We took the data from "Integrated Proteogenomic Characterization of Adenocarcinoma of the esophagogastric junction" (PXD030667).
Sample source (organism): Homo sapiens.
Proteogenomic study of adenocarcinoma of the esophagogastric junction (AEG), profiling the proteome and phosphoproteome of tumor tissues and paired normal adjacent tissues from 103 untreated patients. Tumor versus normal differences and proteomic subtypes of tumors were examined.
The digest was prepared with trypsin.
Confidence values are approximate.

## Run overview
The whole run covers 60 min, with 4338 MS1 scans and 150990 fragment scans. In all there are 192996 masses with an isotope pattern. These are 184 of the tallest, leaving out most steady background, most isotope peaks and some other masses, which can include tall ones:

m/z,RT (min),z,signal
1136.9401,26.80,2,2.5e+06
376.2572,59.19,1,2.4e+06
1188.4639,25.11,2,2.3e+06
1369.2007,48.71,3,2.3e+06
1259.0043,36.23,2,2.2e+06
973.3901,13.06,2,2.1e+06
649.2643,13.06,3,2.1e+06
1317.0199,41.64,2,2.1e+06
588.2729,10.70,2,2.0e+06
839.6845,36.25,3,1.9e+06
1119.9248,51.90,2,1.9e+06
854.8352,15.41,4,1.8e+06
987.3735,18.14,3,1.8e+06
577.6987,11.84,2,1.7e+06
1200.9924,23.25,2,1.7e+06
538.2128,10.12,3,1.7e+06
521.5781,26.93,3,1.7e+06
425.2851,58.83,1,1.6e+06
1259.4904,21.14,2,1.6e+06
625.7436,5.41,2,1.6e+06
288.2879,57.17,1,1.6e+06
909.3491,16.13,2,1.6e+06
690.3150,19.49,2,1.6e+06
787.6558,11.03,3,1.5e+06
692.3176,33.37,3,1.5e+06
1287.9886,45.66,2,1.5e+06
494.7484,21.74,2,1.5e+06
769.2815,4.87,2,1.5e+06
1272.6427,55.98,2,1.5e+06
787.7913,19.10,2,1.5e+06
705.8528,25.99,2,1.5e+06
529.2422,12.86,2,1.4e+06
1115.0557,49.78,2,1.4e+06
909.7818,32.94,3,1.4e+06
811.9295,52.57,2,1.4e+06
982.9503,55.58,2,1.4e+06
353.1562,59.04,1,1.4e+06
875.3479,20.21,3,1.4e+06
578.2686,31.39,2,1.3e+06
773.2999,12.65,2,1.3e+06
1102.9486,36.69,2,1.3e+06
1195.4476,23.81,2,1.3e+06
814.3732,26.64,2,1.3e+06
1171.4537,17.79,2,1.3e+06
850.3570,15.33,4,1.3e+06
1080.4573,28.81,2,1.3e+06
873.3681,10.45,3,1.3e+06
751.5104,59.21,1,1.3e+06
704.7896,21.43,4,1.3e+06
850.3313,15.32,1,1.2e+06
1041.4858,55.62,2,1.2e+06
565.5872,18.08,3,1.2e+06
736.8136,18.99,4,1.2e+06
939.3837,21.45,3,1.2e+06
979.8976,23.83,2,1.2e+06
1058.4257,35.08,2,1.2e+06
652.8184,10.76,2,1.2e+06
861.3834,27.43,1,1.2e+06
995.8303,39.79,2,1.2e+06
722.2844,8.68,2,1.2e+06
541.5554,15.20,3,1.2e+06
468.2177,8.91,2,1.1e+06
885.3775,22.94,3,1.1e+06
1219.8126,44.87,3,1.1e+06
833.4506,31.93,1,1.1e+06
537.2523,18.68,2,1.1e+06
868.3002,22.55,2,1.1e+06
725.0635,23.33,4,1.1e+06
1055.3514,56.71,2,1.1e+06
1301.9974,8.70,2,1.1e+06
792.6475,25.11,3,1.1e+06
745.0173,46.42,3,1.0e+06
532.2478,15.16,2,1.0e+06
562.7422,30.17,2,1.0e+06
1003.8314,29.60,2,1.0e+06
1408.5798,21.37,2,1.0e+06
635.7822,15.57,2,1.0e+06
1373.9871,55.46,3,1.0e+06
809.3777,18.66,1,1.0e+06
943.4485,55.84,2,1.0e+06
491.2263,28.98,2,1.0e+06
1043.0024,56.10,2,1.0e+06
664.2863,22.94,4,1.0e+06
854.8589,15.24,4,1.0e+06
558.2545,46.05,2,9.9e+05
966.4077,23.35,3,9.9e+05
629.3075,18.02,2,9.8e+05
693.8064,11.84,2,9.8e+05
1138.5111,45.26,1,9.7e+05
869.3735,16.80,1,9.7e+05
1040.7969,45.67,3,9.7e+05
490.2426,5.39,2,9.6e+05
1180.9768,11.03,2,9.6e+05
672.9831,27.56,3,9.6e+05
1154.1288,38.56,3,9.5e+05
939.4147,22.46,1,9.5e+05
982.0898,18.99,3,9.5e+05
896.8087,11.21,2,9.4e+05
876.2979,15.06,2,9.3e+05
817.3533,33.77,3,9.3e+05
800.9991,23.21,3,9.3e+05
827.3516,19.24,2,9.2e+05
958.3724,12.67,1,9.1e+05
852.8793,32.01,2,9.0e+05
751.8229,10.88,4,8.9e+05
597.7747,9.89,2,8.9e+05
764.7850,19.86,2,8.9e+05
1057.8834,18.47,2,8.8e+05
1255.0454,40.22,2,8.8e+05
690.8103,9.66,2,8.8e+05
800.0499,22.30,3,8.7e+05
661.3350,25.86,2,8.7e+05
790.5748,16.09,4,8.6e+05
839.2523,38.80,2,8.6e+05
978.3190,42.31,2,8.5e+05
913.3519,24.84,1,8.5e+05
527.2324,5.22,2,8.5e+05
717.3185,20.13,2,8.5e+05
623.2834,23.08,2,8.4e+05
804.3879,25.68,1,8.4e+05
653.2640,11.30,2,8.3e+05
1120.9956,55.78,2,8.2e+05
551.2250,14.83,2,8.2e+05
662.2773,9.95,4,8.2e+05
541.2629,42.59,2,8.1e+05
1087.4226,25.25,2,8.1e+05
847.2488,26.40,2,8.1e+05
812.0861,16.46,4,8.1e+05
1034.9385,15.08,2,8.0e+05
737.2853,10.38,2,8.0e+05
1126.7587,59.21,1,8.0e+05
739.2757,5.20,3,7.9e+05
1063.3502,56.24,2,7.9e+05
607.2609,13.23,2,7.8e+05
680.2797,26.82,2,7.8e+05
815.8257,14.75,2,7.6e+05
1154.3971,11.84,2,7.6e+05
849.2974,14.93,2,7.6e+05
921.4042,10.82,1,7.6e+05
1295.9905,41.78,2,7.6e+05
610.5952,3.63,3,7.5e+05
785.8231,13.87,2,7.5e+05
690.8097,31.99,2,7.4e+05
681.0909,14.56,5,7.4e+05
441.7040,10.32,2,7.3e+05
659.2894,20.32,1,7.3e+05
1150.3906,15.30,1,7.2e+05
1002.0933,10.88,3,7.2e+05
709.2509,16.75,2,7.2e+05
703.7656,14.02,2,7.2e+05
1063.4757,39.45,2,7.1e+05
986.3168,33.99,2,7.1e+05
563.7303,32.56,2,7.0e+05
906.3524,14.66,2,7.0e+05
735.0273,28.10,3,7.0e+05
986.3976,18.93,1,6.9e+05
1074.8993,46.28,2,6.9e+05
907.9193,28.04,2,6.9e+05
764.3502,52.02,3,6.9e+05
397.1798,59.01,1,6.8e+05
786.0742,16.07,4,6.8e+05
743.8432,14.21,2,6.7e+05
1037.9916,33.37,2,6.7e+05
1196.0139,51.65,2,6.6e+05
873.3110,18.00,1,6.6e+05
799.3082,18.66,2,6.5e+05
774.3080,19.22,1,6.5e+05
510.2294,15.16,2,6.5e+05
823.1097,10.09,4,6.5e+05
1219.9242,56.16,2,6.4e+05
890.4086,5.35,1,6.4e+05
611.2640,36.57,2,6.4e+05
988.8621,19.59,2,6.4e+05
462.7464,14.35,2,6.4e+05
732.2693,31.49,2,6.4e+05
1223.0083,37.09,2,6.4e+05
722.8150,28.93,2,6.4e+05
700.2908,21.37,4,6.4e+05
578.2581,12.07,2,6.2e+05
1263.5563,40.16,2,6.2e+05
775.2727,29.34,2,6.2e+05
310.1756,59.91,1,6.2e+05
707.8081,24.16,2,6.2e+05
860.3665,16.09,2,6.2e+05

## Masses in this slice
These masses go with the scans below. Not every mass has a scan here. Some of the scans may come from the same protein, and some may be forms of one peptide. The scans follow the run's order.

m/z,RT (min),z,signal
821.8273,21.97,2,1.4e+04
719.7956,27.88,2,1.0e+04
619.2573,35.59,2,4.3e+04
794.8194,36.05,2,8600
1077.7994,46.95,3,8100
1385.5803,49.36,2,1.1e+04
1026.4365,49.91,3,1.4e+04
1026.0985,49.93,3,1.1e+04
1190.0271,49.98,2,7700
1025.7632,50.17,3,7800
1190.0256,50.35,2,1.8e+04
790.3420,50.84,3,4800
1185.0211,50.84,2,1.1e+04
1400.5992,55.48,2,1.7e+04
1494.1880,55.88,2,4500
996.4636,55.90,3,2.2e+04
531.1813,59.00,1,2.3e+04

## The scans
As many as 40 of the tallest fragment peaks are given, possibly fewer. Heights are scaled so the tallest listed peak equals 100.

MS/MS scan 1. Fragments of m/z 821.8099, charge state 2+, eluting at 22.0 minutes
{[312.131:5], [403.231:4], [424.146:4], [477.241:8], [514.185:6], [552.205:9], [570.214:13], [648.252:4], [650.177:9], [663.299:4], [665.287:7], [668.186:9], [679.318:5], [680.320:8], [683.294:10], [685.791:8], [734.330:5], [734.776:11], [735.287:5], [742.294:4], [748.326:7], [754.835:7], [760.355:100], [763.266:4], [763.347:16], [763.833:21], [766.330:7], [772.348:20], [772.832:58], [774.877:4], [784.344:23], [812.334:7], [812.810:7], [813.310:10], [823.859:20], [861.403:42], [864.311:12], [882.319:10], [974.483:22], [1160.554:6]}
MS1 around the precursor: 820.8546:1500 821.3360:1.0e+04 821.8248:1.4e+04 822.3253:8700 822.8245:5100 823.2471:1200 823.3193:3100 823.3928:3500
Putative IDs:
* SSHSDLDS(+79.97)DSELDR, more likely than not, 70%
From: Nuclear pore complex protein Nup133 (NUP133, Q8WUM0), if the peptide is right
Assigned peaks: 312.131 (b3) | 403.231 (y3) | 514.185 (b5) | 685.791 (y12-H3PO4++) | 734.330 (y6) | 734.776 (y12++) | 742.294 (b7) | 772.832 (precursor-H3PO4++) | 812.810 (precursor-H2O++) | 813.310 (precursor-NH3++)

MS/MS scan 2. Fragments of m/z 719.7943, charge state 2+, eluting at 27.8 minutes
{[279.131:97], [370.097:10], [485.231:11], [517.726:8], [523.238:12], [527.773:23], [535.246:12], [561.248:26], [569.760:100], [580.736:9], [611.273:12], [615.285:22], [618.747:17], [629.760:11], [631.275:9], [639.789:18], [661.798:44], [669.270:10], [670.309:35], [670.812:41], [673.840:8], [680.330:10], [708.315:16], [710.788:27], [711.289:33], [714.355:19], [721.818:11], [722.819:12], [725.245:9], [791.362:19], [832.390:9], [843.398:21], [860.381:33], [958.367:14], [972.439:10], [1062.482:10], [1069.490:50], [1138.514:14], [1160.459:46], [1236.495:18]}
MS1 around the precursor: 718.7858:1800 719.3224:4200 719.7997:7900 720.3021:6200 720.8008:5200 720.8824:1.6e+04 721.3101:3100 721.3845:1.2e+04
Putative IDs:
* TTS(+79.97)PEEVHAQPY, almost certain, 99%
From: Ubiquitin carboxyl-terminal hydrolase 11 (USP11, P51784)
Assigned peaks: 279.131 (y2) | 370.097 (b3) | 535.246 (y9++) | 569.760 (y10-H3PO4++) | 580.736 (b10++) | 615.285 (y5) | 618.747 (y10++) | 669.270 (y11++) | 670.812 (precursor-H3PO4++) | 710.788 (precursor-H2O++) | 711.289 (precursor-NH3++) | 714.355 (y6) | 843.398 (y7) | 972.439 (y8) | 1062.482 (b10-H3PO4) | 1069.490 (y9) | 1138.514 (y10-H3PO4) | 1160.459 (b10) | 1236.495 (y10)

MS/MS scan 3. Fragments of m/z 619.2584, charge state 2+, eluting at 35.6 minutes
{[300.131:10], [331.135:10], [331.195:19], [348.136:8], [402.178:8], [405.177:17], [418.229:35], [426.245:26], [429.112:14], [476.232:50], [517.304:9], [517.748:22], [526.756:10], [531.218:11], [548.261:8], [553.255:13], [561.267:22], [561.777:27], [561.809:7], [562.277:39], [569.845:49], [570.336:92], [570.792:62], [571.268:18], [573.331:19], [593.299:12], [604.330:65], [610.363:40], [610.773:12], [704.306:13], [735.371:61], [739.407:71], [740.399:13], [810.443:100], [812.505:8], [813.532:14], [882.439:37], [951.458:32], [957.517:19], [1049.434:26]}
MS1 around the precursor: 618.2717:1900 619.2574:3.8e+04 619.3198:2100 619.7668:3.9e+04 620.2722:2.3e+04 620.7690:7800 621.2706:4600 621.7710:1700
Putative IDs:
* STS(+79.97)FMSVSPSK, almost certain, 98%
From: DEP domain-containing mTOR-interacting protein (DEPTOR, Q8TB45)
Assigned peaks: 331.195 (y3) | 405.177 (b4-H3PO4) | 418.229 (y4) | 476.232 (y9-H3PO4++) | 526.756 (y10-H3PO4++) | 604.330 (y6) | 735.371 (y7) | 882.439 (y8) | 951.458 (y9-H3PO4) | 1049.434 (y9)

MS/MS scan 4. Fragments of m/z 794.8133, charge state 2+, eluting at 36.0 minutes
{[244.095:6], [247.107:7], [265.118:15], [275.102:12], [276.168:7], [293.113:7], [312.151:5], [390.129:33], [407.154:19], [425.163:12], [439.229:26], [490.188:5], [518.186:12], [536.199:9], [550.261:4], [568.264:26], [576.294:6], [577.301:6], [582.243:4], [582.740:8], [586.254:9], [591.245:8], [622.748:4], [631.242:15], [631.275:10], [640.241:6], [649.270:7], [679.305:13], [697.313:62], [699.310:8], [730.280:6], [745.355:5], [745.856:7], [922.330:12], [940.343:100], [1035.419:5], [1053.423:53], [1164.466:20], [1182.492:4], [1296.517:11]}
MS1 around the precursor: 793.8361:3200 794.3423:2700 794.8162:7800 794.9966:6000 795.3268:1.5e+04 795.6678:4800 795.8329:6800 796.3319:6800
Putative IDs:
* EYDQLY(+79.97)EEYTR, almost certain, 99%
From: Phosphatidylinositol 3-kinase regulatory subunit beta (PIK3R2, O00459)
Assigned peaks: 265.118 (a2) | 275.102 (b2-H2O) | 276.168 (y2) | 293.113 (b2) | 390.129 (b3-H2O) | 407.154 (int(YDQ)) | 439.229 (y3) | 518.186 (b4-H2O) | 536.199 (b4) | 550.261 (y4-H2O) | 568.264 (y4) | 582.243 (y8-H2O++) | 582.740 (y8-NH3++) | 591.245 (y8++) | 631.275 (b5-H2O) | 640.241 (y9-NH3++) | 649.270 (b5) | 679.305 (y5-H2O) | 697.313 (y5) | 730.280 (y10++) | 922.330 (y6-H2O) | 940.343 (y6) | 1035.419 (y7-H2O) | 1053.423 (y7) | 1164.466 (y8-NH3) | 1296.517 (y9)

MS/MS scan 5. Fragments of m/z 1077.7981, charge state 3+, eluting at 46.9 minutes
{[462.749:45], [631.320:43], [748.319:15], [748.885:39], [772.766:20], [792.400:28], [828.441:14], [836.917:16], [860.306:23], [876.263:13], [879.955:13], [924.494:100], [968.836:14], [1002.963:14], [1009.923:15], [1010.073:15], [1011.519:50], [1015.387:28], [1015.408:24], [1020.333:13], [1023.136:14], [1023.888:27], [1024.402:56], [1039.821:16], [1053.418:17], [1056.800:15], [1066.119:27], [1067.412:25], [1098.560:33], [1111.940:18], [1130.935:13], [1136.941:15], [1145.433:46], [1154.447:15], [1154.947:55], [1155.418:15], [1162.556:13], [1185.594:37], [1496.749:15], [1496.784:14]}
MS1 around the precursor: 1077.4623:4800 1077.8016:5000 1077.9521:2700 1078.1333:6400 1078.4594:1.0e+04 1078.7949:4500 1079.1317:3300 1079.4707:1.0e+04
Putative IDs:
* RSSMS(+79.97)SC(+57.02)GSSGYFSSSPTLSSSPPVLC(+57.02)NPK, less likely, 15%
* RSS(+79.97)MSSC(+57.02)GSSGYFSSSPTLSSSPPVLC(+57.02)NPK, less likely, 15%
* RS(+79.97)SMSSC(+57.02)GSSGYFSSSPTLSSSPPVLC(+57.02)NPK, less likely, 15%
* RSSMSS(+79.97)C(+57.02)GSSGYFSSSPTLSSSPPVLC(+57.02)NPK, less likely, 10%
From: DEP domain-containing mTOR-interacting protein (DEPTOR, Q8TB45), if the peptide is right
Assigned peaks, taking the likeliest candidate: 462.749 (y8++) | 631.320 (y5) | 748.885 (y14++) | 772.766 (b14-NH3++) | 792.400 (y15++) | 876.263 (b7) | 924.494 (y8) | 1011.519 (y9) | 1015.387 (b19-NH3++) | 1020.333 (b9) | 1023.888 (b19++) | 1067.412 (b20++) | 1098.560 (y10) | 1145.433 (b22-H2O++) | 1154.447 (b22++) | 1185.594 (y11) | 1496.784 (y14)

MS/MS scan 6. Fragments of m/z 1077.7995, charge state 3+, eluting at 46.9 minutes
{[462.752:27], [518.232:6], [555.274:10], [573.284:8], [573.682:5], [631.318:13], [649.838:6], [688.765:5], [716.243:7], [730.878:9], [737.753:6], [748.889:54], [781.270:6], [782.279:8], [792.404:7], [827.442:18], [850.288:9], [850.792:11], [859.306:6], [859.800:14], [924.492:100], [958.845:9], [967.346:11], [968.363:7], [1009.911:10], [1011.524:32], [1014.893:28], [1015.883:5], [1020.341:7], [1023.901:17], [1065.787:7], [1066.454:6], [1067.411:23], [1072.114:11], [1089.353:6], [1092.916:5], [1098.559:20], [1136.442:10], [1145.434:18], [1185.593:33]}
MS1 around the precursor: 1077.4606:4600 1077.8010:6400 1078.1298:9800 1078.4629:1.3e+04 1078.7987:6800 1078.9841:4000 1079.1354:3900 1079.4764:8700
Putative IDs:
* RSS(+79.97)MSSC(+57.02)GSSGYFSSSPTLSSSPPVLC(+57.02)NPK, less likely, 20%
* RS(+79.97)SMSSC(+57.02)GSSGYFSSSPTLSSSPPVLC(+57.02)NPK, less likely, 20%
* RSSMS(+79.97)SC(+57.02)GSSGYFSSSPTLSSSPPVLC(+57.02)NPK, less likely, 15%
* RSSMSS(+79.97)C(+57.02)GSSGYFSSSPTLSSSPPVLC(+57.02)NPK, less likely, 15%
From: DEP domain-containing mTOR-interacting protein (DEPTOR, Q8TB45), if the peptide is right
Assigned peaks, taking the likeliest candidate: 462.752 (y8++) | 518.232 (y4) | 573.284 (int(PTLSSS)) | 573.682 (b11-H2O++) | 631.318 (y5) | 649.838 (y12++) | 688.765 (b13-H3PO4++) | 716.243 (b6) | 737.753 (b13++) | 748.889 (y14++) | 781.270 (b14++) | 792.404 (y15++) | 827.442 (y7) | 859.306 (b16-H2O++) | 859.800 (b16-NH3++) | 924.492 (y8) | 958.845 (b18-NH3++) | 967.346 (b18++) | 1011.524 (y9) | 1014.893 (b19-H2O++) | 1020.341 (b9) | 1023.901 (b19++) | 1067.411 (b20++) | 1072.114 (precursor-NH3+++) | 1089.353 (b10-H2O) | 1098.559 (y10) | 1145.434 (b22-H2O++) | 1185.593 (y11)

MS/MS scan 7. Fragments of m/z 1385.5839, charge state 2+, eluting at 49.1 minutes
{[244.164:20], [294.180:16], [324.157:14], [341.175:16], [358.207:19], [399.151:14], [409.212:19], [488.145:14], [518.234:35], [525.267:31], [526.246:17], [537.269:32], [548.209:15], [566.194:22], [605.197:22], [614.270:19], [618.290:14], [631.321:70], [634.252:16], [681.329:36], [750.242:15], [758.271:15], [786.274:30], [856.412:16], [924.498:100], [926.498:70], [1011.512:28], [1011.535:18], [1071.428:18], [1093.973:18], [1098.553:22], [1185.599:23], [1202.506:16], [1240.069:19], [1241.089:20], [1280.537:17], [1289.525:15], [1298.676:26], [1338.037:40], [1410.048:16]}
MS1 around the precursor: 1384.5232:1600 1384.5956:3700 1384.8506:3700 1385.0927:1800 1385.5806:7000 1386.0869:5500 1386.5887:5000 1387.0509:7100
Putative IDs:
* SSC(+57.02)GSSGYFSSS(+79.97)PTLSSSPPVLC(+57.02)NPK, about even, 50%
* SSC(+57.02)GSSGYFSS(+79.97)SPTLSSSPPVLC(+57.02)NPK, less likely, 20%
* SSC(+57.02)GSSGYFS(+79.97)SSPTLSSSPPVLC(+57.02)NPK, less likely, 10%
* SSC(+57.02)GSSGYFSSSPT(+79.97)LSSSPPVLC(+57.02)NPK, less likely, 5%
From: DEP domain-containing mTOR-interacting protein (DEPTOR, Q8TB45)
Assigned peaks, taking the likeliest candidate: 244.164 (y2) | 294.180 (int(PPV)) | 358.207 (y3) | 518.234 (y4) | 566.194 (b6) | 605.197 (b7-H2O) | 631.321 (y5) | 758.271 (a8) | 786.274 (b8) | 924.498 (y8) | 1011.535 (y9) | 1098.553 (y10) | 1185.599 (y11) | 1298.676 (y12)

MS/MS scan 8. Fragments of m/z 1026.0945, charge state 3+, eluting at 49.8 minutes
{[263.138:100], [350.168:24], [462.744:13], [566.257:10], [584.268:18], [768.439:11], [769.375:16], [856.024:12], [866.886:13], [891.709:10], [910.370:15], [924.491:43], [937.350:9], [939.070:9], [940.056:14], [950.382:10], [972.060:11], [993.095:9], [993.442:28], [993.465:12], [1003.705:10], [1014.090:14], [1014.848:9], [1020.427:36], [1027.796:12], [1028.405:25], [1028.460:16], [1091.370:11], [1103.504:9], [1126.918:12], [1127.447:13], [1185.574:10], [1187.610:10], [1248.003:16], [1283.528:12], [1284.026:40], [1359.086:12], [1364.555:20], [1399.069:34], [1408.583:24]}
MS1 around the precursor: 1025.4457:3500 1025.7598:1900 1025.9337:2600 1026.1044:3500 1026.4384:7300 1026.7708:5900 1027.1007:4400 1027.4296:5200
Putative IDs: no confident match

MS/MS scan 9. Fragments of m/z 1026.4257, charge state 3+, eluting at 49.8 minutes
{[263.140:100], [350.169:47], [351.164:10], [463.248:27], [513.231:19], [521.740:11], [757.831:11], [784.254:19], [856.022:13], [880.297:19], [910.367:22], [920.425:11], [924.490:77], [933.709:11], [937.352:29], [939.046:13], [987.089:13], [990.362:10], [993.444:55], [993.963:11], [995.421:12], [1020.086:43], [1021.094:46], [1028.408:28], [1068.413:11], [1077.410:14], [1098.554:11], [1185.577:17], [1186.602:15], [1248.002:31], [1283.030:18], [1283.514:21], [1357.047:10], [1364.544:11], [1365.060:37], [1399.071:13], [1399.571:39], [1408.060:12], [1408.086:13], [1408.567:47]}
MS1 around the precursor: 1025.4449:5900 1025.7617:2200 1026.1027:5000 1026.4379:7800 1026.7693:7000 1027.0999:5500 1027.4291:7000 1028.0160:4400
Putative IDs: unassigned

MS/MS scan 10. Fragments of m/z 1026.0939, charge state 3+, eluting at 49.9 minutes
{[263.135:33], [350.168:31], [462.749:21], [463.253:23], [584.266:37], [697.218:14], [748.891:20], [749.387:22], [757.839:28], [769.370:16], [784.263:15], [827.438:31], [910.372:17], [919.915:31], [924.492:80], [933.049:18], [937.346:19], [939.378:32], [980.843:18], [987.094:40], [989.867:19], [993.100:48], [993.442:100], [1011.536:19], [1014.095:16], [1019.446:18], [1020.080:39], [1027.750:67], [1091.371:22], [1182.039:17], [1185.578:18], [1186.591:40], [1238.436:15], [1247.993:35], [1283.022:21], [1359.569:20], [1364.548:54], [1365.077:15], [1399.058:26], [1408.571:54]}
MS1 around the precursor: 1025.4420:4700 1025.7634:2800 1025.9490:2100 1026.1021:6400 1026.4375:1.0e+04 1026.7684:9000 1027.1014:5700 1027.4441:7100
Putative IDs:
* SSMSSC(+57.02)GSSGYFSSS(+79.97)PTLSSSPPVLC(+57.02)NPK picked at isotope +1, about even, 60%
* SSMSSC(+57.02)GSSGYFSS(+79.97)SPTLSSSPPVLC(+57.02)NPK picked at isotope +1, less likely, 20%
* SSMSSC(+57.02)GSSGYFS(+79.97)SSPTLSSSPPVLC(+57.02)NPK picked at isotope +1, less likely, 10%
From: DEP domain-containing mTOR-interacting protein (DEPTOR, Q8TB45)
Assigned peaks, taking the likeliest candidate: 462.749 (y8++) | 463.253 (y8++ isotope) | 697.218 (b7) | 748.891 (y14++) | 749.387 (y14++ isotope) | 784.263 (b8) | 827.438 (y7) | 924.492 (y8) | 993.100 (precursor-H3PO4+++) | 993.442 (precursor-H3PO4+++ isotope) | 1011.536 (y9) | 1020.080 (precursor-NH3+++) | 1091.371 (b11) | 1185.578 (y11) | 1186.591 (y11 isotope) | 1238.436 (b12)

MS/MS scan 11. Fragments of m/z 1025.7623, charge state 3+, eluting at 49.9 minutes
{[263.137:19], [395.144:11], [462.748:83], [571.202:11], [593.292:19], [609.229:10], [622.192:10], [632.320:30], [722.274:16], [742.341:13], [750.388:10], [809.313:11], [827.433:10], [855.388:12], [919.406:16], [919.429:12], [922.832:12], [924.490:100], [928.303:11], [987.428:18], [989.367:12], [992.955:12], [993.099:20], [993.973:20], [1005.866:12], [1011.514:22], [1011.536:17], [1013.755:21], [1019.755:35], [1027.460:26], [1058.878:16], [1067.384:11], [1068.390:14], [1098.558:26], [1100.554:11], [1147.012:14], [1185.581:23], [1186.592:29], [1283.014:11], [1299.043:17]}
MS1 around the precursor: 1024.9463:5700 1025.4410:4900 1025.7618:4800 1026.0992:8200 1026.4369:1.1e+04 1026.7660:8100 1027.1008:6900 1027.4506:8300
Putative IDs:
* SSMSSC(+57.02)GSSGYFSSS(+79.97)PTLSSSPPVLC(+57.02)NPK, about even, 45%
* SSMSSC(+57.02)GSSGYFSS(+79.97)SPTLSSSPPVLC(+57.02)NPK, less likely, 10%
* SSMSSC(+57.02)GSSGYFS(+79.97)SSPTLSSSPPVLC(+57.02)NPK, less likely, 10%
* SSMSSC(+57.02)GSSGY(+79.97)FSSSPTLSSSPPVLC(+57.02)NPK, less likely, 5%
From: DEP domain-containing mTOR-interacting protein (DEPTOR, Q8TB45), if the peptide is right
Assigned peaks, taking the likeliest candidate: 462.748 (y8++) | 593.292 (y11++) | 622.192 (b6-H2O) | 827.433 (y7) | 919.429 (y17++) | 924.490 (y8) | 928.303 (b10) | 992.955 (y18++) | 993.099 (precursor-H3PO4+++) | 1011.536 (y9) | 1019.755 (precursor-H2O+++) | 1098.558 (y10) | 1185.581 (y11) | 1186.592 (y11 isotope)

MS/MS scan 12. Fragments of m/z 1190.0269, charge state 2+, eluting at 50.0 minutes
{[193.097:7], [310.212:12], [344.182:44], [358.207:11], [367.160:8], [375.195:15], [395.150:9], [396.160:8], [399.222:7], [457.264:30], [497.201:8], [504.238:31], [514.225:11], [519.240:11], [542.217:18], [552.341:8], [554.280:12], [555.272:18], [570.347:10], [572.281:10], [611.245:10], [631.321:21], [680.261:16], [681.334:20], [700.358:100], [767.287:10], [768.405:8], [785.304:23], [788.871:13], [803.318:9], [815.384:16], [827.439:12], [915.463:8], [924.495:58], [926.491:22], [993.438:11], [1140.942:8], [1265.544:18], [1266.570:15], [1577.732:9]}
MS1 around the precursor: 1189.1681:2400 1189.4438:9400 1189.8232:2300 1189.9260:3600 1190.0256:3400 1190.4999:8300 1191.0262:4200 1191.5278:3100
Putative IDs:
* SSGYFSSSPTLSSS(+79.97)PPVLC(+57.02)NPK, about even, 60%
* SSGYFSSSPTLS(+79.97)SSPPVLC(+57.02)NPK, less likely, 15%
* SSGYFSSSPTLSS(+79.97)SPPVLC(+57.02)NPK, less likely, 10%
From: DEP domain-containing mTOR-interacting protein (DEPTOR, Q8TB45)
Assigned peaks, taking the likeliest candidate: 310.212 (int(PVL)) | 358.207 (y3) | 367.160 (a4) | 395.150 (b4) | 399.222 (int(SPTL)) | 514.225 (a5) | 542.217 (b5) | 611.245 (b6-H2O) | 631.321 (y5) | 681.334 (int(PPVLC(+57.02)N)) | 785.304 (b8-H2O) | 788.871 (y14++) | 803.318 (b8) | 827.439 (y7) | 924.495 (y8) | 1265.544 (y11)

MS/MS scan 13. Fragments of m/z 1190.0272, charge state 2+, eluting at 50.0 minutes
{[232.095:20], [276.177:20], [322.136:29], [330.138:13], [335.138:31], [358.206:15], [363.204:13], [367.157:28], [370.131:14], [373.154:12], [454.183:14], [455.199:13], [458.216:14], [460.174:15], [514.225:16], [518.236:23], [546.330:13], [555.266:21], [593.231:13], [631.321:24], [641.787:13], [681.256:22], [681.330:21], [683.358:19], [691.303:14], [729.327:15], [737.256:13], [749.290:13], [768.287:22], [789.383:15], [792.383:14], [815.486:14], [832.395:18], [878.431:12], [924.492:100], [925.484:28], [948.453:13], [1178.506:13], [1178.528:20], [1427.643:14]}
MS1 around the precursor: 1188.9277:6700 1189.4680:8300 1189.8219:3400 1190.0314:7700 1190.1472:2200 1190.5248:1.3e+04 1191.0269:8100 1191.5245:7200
Putative IDs:
* SSGYFSSSPTLSSS(+79.97)PPVLC(+57.02)NPK, about even, 55%
* SSGYFSSS(+79.97)PTLSSSPPVLC(+57.02)NPK, less likely, 10%
* SSGYFSSSPTLS(+79.97)SSPPVLC(+57.02)NPK, less likely, 10%
* SSGYFSSSPTLSS(+79.97)SPPVLC(+57.02)NPK, less likely, 5%
From: DEP domain-containing mTOR-interacting protein (DEPTOR, Q8TB45), if the peptide is right
Assigned peaks, taking the likeliest candidate: 232.095 (b3) | 322.136 (int(FSS)) | 358.206 (y3) | 518.236 (y4) | 631.321 (y5) | 832.395 (y15++) | 924.492 (y8) | 1178.528 (y10)

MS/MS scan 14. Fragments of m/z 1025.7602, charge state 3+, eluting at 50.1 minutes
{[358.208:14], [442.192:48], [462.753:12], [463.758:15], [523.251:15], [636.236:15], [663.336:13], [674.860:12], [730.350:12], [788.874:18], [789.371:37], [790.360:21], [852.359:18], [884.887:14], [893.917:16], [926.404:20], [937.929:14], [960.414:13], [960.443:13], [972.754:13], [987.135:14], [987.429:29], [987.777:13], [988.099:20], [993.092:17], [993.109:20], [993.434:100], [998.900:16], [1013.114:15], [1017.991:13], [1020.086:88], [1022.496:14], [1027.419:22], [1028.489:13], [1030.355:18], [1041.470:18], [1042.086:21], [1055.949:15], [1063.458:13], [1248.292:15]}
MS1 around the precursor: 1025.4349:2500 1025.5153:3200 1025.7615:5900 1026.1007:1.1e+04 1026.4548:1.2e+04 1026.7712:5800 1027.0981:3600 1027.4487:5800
Putative IDs:
* SSMSSC(+57.02)GSSGYFSSSPTLSSS(+79.97)PPVLC(+57.02)NPK, less likely, 25%
* SSMSSC(+57.02)GSSGYFSSSPTLS(+79.97)SSPPVLC(+57.02)NPK, less likely, 15%
* SSMSSC(+57.02)GSSGYFSSSPTLSS(+79.97)SPPVLC(+57.02)NPK, less likely, 10%
From: DEP domain-containing mTOR-interacting protein (DEPTOR, Q8TB45), if the peptide is right
Assigned peaks, taking the likeliest candidate: 358.208 (y3) | 462.753 (y8++) | 788.874 (y14++) | 993.109 (precursor-H3PO4+++) | 1020.086 (precursor-NH3+++)

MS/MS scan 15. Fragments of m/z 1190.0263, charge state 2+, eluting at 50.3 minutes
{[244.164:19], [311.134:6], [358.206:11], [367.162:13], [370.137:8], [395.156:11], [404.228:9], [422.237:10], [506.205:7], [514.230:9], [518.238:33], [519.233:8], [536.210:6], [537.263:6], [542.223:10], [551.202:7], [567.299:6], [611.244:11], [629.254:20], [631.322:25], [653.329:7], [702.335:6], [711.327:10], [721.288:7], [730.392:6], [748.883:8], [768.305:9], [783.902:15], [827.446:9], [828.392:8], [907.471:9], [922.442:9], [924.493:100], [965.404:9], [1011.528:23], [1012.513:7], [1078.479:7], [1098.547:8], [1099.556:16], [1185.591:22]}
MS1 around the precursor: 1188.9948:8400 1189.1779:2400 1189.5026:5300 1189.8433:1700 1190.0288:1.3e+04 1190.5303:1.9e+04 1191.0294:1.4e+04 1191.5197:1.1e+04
Putative IDs:
* SSGYFSSS(+79.97)PTLSSSPPVLC(+57.02)NPK, more likely than not, 80%
* SSGYFSS(+79.97)SPTLSSSPPVLC(+57.02)NPK, less likely, 15%
From: DEP domain-containing mTOR-interacting protein (DEPTOR, Q8TB45)
Assigned peaks, taking the likeliest candidate: 244.164 (y2) | 358.206 (y3) | 367.162 (a4) | 395.156 (b4) | 514.230 (a5) | 518.238 (y4) | 542.223 (b5) | 611.244 (b6-H2O) | 629.254 (b6) | 631.322 (y5) | 730.392 (y6) | 748.883 (y14++) | 827.446 (y7) | 907.471 (y8-NH3) | 924.493 (y8) | 1011.528 (y9) | 1098.547 (y10) | 1185.591 (y11)

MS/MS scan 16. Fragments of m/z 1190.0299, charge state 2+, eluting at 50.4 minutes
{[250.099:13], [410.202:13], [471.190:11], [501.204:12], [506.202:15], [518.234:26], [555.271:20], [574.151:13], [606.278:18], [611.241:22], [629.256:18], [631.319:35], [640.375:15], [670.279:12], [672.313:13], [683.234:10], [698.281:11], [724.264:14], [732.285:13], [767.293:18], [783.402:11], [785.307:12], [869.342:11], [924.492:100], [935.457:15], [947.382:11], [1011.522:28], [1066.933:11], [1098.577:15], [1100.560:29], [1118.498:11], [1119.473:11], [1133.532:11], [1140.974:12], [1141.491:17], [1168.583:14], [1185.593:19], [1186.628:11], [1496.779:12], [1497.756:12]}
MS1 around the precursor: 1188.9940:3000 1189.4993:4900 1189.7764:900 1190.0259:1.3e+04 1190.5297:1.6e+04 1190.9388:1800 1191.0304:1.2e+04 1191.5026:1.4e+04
Putative IDs:
* SSGYFSSS(+79.97)PTLSSSPPVLC(+57.02)NPK, highly likely, 85%
From: DEP domain-containing mTOR-interacting protein (DEPTOR, Q8TB45)
Assigned peaks: 501.204 (y4-NH3) | 518.234 (y4) | 611.241 (b6-H2O) | 629.256 (b6) | 631.319 (y5) | 698.281 (b7-H2O) | 783.402 (y15-H3PO4++) | 785.307 (b8-H3PO4) | 924.492 (y8) | 1011.522 (y9) | 1098.577 (y10) | 1168.583 (y11-NH3) | 1185.593 (y11) | 1496.779 (y14)

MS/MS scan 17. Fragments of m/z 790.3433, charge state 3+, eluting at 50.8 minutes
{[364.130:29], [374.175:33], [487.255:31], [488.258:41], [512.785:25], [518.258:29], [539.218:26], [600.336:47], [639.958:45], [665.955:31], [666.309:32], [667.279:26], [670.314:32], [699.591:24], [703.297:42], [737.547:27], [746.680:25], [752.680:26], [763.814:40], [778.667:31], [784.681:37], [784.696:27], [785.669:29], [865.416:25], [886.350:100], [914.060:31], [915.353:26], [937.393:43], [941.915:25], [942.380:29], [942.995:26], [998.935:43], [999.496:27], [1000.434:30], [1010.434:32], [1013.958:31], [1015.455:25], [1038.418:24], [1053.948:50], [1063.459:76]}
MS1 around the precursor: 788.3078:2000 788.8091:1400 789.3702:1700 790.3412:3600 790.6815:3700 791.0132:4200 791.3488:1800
Putative IDs:
* LMELLNEKS(+79.97)PSSQETHDSPF, less likely, 35%
* LMELLNEKSPSS(+79.97)QETHDSPF, less likely, 20%
* LMELLNEKSPS(+79.97)SQETHDSPF, less likely, 20%
From: DEP domain-containing mTOR-interacting protein (DEPTOR, Q8TB45), if the peptide is right
Assigned peaks, taking the likeliest candidate: 374.175 (b3) | 487.255 (b4) | 600.336 (b5) | 665.955 (y17+++) | 703.297 (y6) | 763.814 (y13++) | 784.681 (precursor-NH3+++) | 942.380 (y8-H2O) | 1010.434 (b17++) | 1013.958 (y18-H3PO4++) | 1053.948 (b18++)

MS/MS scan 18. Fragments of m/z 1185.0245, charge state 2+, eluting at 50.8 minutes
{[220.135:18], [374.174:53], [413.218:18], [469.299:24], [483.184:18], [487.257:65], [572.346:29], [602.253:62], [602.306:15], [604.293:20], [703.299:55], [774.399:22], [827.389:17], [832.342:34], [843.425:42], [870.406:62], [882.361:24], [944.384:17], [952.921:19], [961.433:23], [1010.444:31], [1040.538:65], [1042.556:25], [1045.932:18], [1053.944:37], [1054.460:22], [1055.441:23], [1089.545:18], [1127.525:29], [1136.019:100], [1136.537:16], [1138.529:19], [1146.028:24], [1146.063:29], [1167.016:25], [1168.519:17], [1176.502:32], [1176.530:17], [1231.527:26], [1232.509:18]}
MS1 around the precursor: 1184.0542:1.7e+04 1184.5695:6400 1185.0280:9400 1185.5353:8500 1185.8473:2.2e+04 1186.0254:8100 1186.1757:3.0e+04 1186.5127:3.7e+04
Putative IDs:
* LMELLNEKS(+79.97)PSSQETHDSPF, almost certain, 99%
From: DEP domain-containing mTOR-interacting protein (DEPTOR, Q8TB45)
Assigned peaks: 374.174 (b3) | 483.184 (int(ETHD)) | 487.257 (b4) | 602.253 (y5) | 703.299 (y6) | 832.342 (y7) | 843.425 (b7) | 952.921 (b16++) | 961.433 (b17-H3PO4++) | 1010.444 (b17++) | 1040.538 (b9-H3PO4) | 1053.944 (b18++) | 1054.460 (y18-NH3++) | 1136.019 (precursor-H3PO4++) | 1138.529 (b9) | 1176.502 (precursor-NH3++) | 1231.527 (y11)

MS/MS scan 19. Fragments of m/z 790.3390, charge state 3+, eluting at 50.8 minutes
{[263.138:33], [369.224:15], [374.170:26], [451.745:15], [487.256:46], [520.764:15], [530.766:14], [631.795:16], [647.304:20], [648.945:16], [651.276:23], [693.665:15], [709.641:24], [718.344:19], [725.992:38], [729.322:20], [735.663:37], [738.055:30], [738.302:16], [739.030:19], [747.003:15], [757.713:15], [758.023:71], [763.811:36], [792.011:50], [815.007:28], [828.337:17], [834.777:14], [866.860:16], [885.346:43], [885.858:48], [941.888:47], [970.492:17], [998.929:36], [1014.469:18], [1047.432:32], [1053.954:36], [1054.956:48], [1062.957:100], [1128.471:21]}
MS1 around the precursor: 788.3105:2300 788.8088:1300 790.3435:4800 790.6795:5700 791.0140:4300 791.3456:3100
Same neutral mass as scan 18, at another charge and at about the same time. Shared peaks include scan 18's b3, b4 and b18++.
Putative IDs:
* LMELLNEKS(+79.97)PSSQETHDSPF, about even, 60%
* LMELLNEKSPS(+79.97)SQETHDSPF, less likely, 20%
From: DEP domain-containing mTOR-interacting protein (DEPTOR, Q8TB45), if the peptide is right
Assigned peaks, taking the likeliest candidate: 263.138 (y2) | 374.170 (b3) | 487.256 (b4) | 763.811 (y13++) | 828.337 (y14++) | 885.346 (y15++) | 941.888 (y16++) | 1047.432 (y9) | 1053.954 (b18++) | 1062.957 (y18++) | 1128.471 (y19++)

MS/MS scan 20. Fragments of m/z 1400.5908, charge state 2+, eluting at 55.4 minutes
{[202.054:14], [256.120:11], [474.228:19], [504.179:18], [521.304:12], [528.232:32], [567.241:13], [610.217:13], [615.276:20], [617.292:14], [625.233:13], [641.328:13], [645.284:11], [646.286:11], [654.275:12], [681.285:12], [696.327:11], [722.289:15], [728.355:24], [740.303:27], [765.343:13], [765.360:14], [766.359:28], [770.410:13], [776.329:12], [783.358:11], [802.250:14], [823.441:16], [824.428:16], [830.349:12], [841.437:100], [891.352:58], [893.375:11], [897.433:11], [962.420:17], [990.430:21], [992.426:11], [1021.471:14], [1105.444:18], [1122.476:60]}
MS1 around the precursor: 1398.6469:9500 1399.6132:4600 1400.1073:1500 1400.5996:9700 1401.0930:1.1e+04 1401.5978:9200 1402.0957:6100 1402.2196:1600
Putative IDs:
* LLSPAGSSGAPAS(+79.97)PAC(+57.02)SSPPSSEFMDVN, less likely, 30%
* LLSPAGSSGAPASPAC(+57.02)SS(+79.97)PPSSEFMDVN, less likely, 25%
From: Ubiquitin carboxyl-terminal hydrolase 11 (USP11, P51784), if the peptide is right
Assigned peaks, taking the likeliest candidate: 521.304 (b6-H2O) | 645.284 (int(PPSSEF)) | 770.410 (b9) | 823.441 (b10-H2O) | 841.437 (b10) | 1105.444 (y10-NH3) | 1122.476 (y10)

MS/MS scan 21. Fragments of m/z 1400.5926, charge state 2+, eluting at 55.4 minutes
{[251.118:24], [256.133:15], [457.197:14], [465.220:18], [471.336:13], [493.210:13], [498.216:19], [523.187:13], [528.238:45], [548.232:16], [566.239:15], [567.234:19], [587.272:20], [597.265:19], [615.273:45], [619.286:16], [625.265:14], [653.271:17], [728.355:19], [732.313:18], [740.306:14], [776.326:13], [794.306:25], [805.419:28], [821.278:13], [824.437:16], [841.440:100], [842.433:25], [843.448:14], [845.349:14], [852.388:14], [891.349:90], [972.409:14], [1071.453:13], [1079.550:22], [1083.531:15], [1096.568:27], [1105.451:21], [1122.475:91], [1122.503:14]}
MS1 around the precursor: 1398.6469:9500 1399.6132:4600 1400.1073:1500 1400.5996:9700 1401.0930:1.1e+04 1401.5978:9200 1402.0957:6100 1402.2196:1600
Putative IDs:
* LLSPAGSSGAPASPAC(+57.02)SS(+79.97)PPSSEFMDVN, about even, 50%
* LLSPAGSSGAPASPAC(+57.02)S(+79.97)SPPSSEFMDVN, less likely, 10%
From: Ubiquitin carboxyl-terminal hydrolase 11 (USP11, P51784), if the peptide is right
Assigned peaks, taking the likeliest candidate: 493.210 (int(FMDV)) | 498.216 (int(PPSSE)) | 523.187 (int(EFMD)) | 548.232 (int(PSSEF)) | 625.265 (y5) | 841.440 (b10) | 1096.568 (b13) | 1105.451 (y10-NH3) | 1122.475 (y10)

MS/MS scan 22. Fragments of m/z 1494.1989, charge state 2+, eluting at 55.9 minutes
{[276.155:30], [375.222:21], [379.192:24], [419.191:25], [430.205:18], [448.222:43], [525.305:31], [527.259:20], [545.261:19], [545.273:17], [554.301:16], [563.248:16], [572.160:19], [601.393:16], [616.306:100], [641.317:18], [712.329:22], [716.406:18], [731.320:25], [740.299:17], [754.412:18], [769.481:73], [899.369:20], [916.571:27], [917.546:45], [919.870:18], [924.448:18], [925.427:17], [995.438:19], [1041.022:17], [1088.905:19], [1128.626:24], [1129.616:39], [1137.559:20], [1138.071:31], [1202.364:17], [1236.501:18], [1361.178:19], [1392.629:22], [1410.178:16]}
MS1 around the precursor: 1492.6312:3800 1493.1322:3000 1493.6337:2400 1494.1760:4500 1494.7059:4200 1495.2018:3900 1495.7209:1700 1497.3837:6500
Putative IDs:
* APPPPSSPPPGGAPDGSEPS(+79.97)PDFPALLVEK, less likely, 30%
* APPPPSS(+79.97)PPPGGAPDGSEPSPDFPALLVEK, less likely, 20%
* APPPPS(+79.97)SPPPGGAPDGSEPSPDFPALLVEK, less likely, 5%
From: Phosphatidylinositol 3-kinase regulatory subunit beta (PIK3R2, O00459), if the peptide is right
Assigned peaks, taking the likeliest candidate: 276.155 (y2) | 375.222 (y3) | 601.393 (y5) | 616.306 (b7-H2O) | 769.481 (y7) | 1128.626 (y10) | 1361.178 (y28-H3PO4++)

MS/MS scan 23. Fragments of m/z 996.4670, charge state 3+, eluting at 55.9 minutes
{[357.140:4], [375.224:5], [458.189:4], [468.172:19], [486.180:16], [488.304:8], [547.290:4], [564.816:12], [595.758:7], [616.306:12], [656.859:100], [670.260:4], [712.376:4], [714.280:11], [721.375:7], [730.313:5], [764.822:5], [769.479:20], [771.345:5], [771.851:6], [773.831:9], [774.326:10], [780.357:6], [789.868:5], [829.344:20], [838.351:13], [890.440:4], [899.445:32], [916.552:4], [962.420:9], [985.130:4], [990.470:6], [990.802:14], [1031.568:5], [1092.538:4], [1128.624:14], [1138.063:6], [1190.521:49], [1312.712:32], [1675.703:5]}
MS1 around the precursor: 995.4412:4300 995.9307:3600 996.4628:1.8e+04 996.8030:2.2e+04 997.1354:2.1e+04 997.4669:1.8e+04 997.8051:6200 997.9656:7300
Putative IDs:
* APPPPSS(+79.97)PPPGGAPDGSEPSPDFPALLVEK, more likely than not, 80%
* APPPPS(+79.97)SPPPGGAPDGSEPSPDFPALLVEK, less likely, 5%
From: Phosphatidylinositol 3-kinase regulatory subunit beta (PIK3R2, O00459)
Assigned peaks, taking the likeliest candidate: 357.140 (int(PDGS)) | 375.224 (y3) | 486.180 (int(PDGSE)) | 488.304 (y4) | 547.290 (b6) | 564.816 (y10++) | 616.306 (b7-H3PO4) | 656.859 (y12++) | 712.376 (y13-H2O++) | 714.280 (b7) | 721.375 (y13++) | 769.479 (y7) | 890.440 (y17-H2O++) | 899.445 (y17++) | 916.552 (y8) | 990.470 (precursor-H2O+++) | 990.802 (precursor-NH3+++) | 1031.568 (y9) | 1092.538 (b13-H3PO4) | 1128.624 (y10) | 1190.521 (b13) | 1312.712 (y12) | 1675.703 (b18)

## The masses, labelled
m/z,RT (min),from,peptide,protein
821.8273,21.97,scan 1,SSHSDLDS(+79.97)DSELDR (uncertain),"NUP133, if the peptide is right"
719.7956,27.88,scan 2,TTS(+79.97)PEEVHAQPY,USP11
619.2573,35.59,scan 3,STS(+79.97)FMSVSPSK,DEPTOR
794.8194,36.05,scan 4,EYDQLY(+79.97)EEYTR,PIK3R2
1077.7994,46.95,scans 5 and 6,RSS(+79.97)MSSC(+57.02)GSSGYFSSSPTLSSSPPVLC(+57.02)NPK (only a guess),"DEPTOR, if the peptide is right"
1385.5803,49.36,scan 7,SSC(+57.02)GSSGYFSSS(+79.97)PTLSSSPPVLC(+57.02)NPK (site uncertain),DEPTOR
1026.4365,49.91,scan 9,unknown,-
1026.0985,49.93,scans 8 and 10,SSMSSC(+57.02)GSSGYFSSS(+79.97)PTLSSSPPVLC(+57.02)NPK picked at isotope +1 (site uncertain),DEPTOR
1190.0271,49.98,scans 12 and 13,SSGYFSSSPTLSSS(+79.97)PPVLC(+57.02)NPK (site uncertain),DEPTOR
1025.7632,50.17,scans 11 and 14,SSMSSC(+57.02)GSSGYFSSS(+79.97)PTLSSSPPVLC(+57.02)NPK (only a guess),"DEPTOR, if the peptide is right"
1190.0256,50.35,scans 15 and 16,SSGYFSSS(+79.97)PTLSSSPPVLC(+57.02)NPK,DEPTOR
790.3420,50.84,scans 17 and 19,LMELLNEKS(+79.97)PSSQETHDSPF (uncertain),"DEPTOR, if the peptide is right"
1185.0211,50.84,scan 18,LMELLNEKS(+79.97)PSSQETHDSPF,DEPTOR
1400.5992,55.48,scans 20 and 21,LLSPAGSSGAPASPAC(+57.02)SS(+79.97)PPSSEFMDVN (uncertain),"USP11, if the peptide is right"
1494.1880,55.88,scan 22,APPPPSSPPPGGAPDGSEPS(+79.97)PDFPALLVEK (only a guess),"PIK3R2, if the peptide is right"
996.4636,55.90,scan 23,APPPPSS(+79.97)PPPGGAPDGSEPSPDFPALLVEK (site uncertain),PIK3R2
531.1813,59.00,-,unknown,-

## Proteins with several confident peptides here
- Scans 3, 7, 10, 12, 15, 16 and 18: 5 peptides of DEP domain-containing mTOR-interacting protein (DEPTOR, Q8TB45). These scans cover residues 227-246, 258-268 and 279-307 of its 409 residues. Scans 5, 6, 11, 13, 14, 17 and 19 may belong here too.
- Scans 4 and 23: 2 peptides of Phosphatidylinositol 3-kinase regulatory subunit beta (PIK3R2, O00459). These scans cover residues 257-286 and 459-469 of its 728 residues. Scan 22 may belong here too.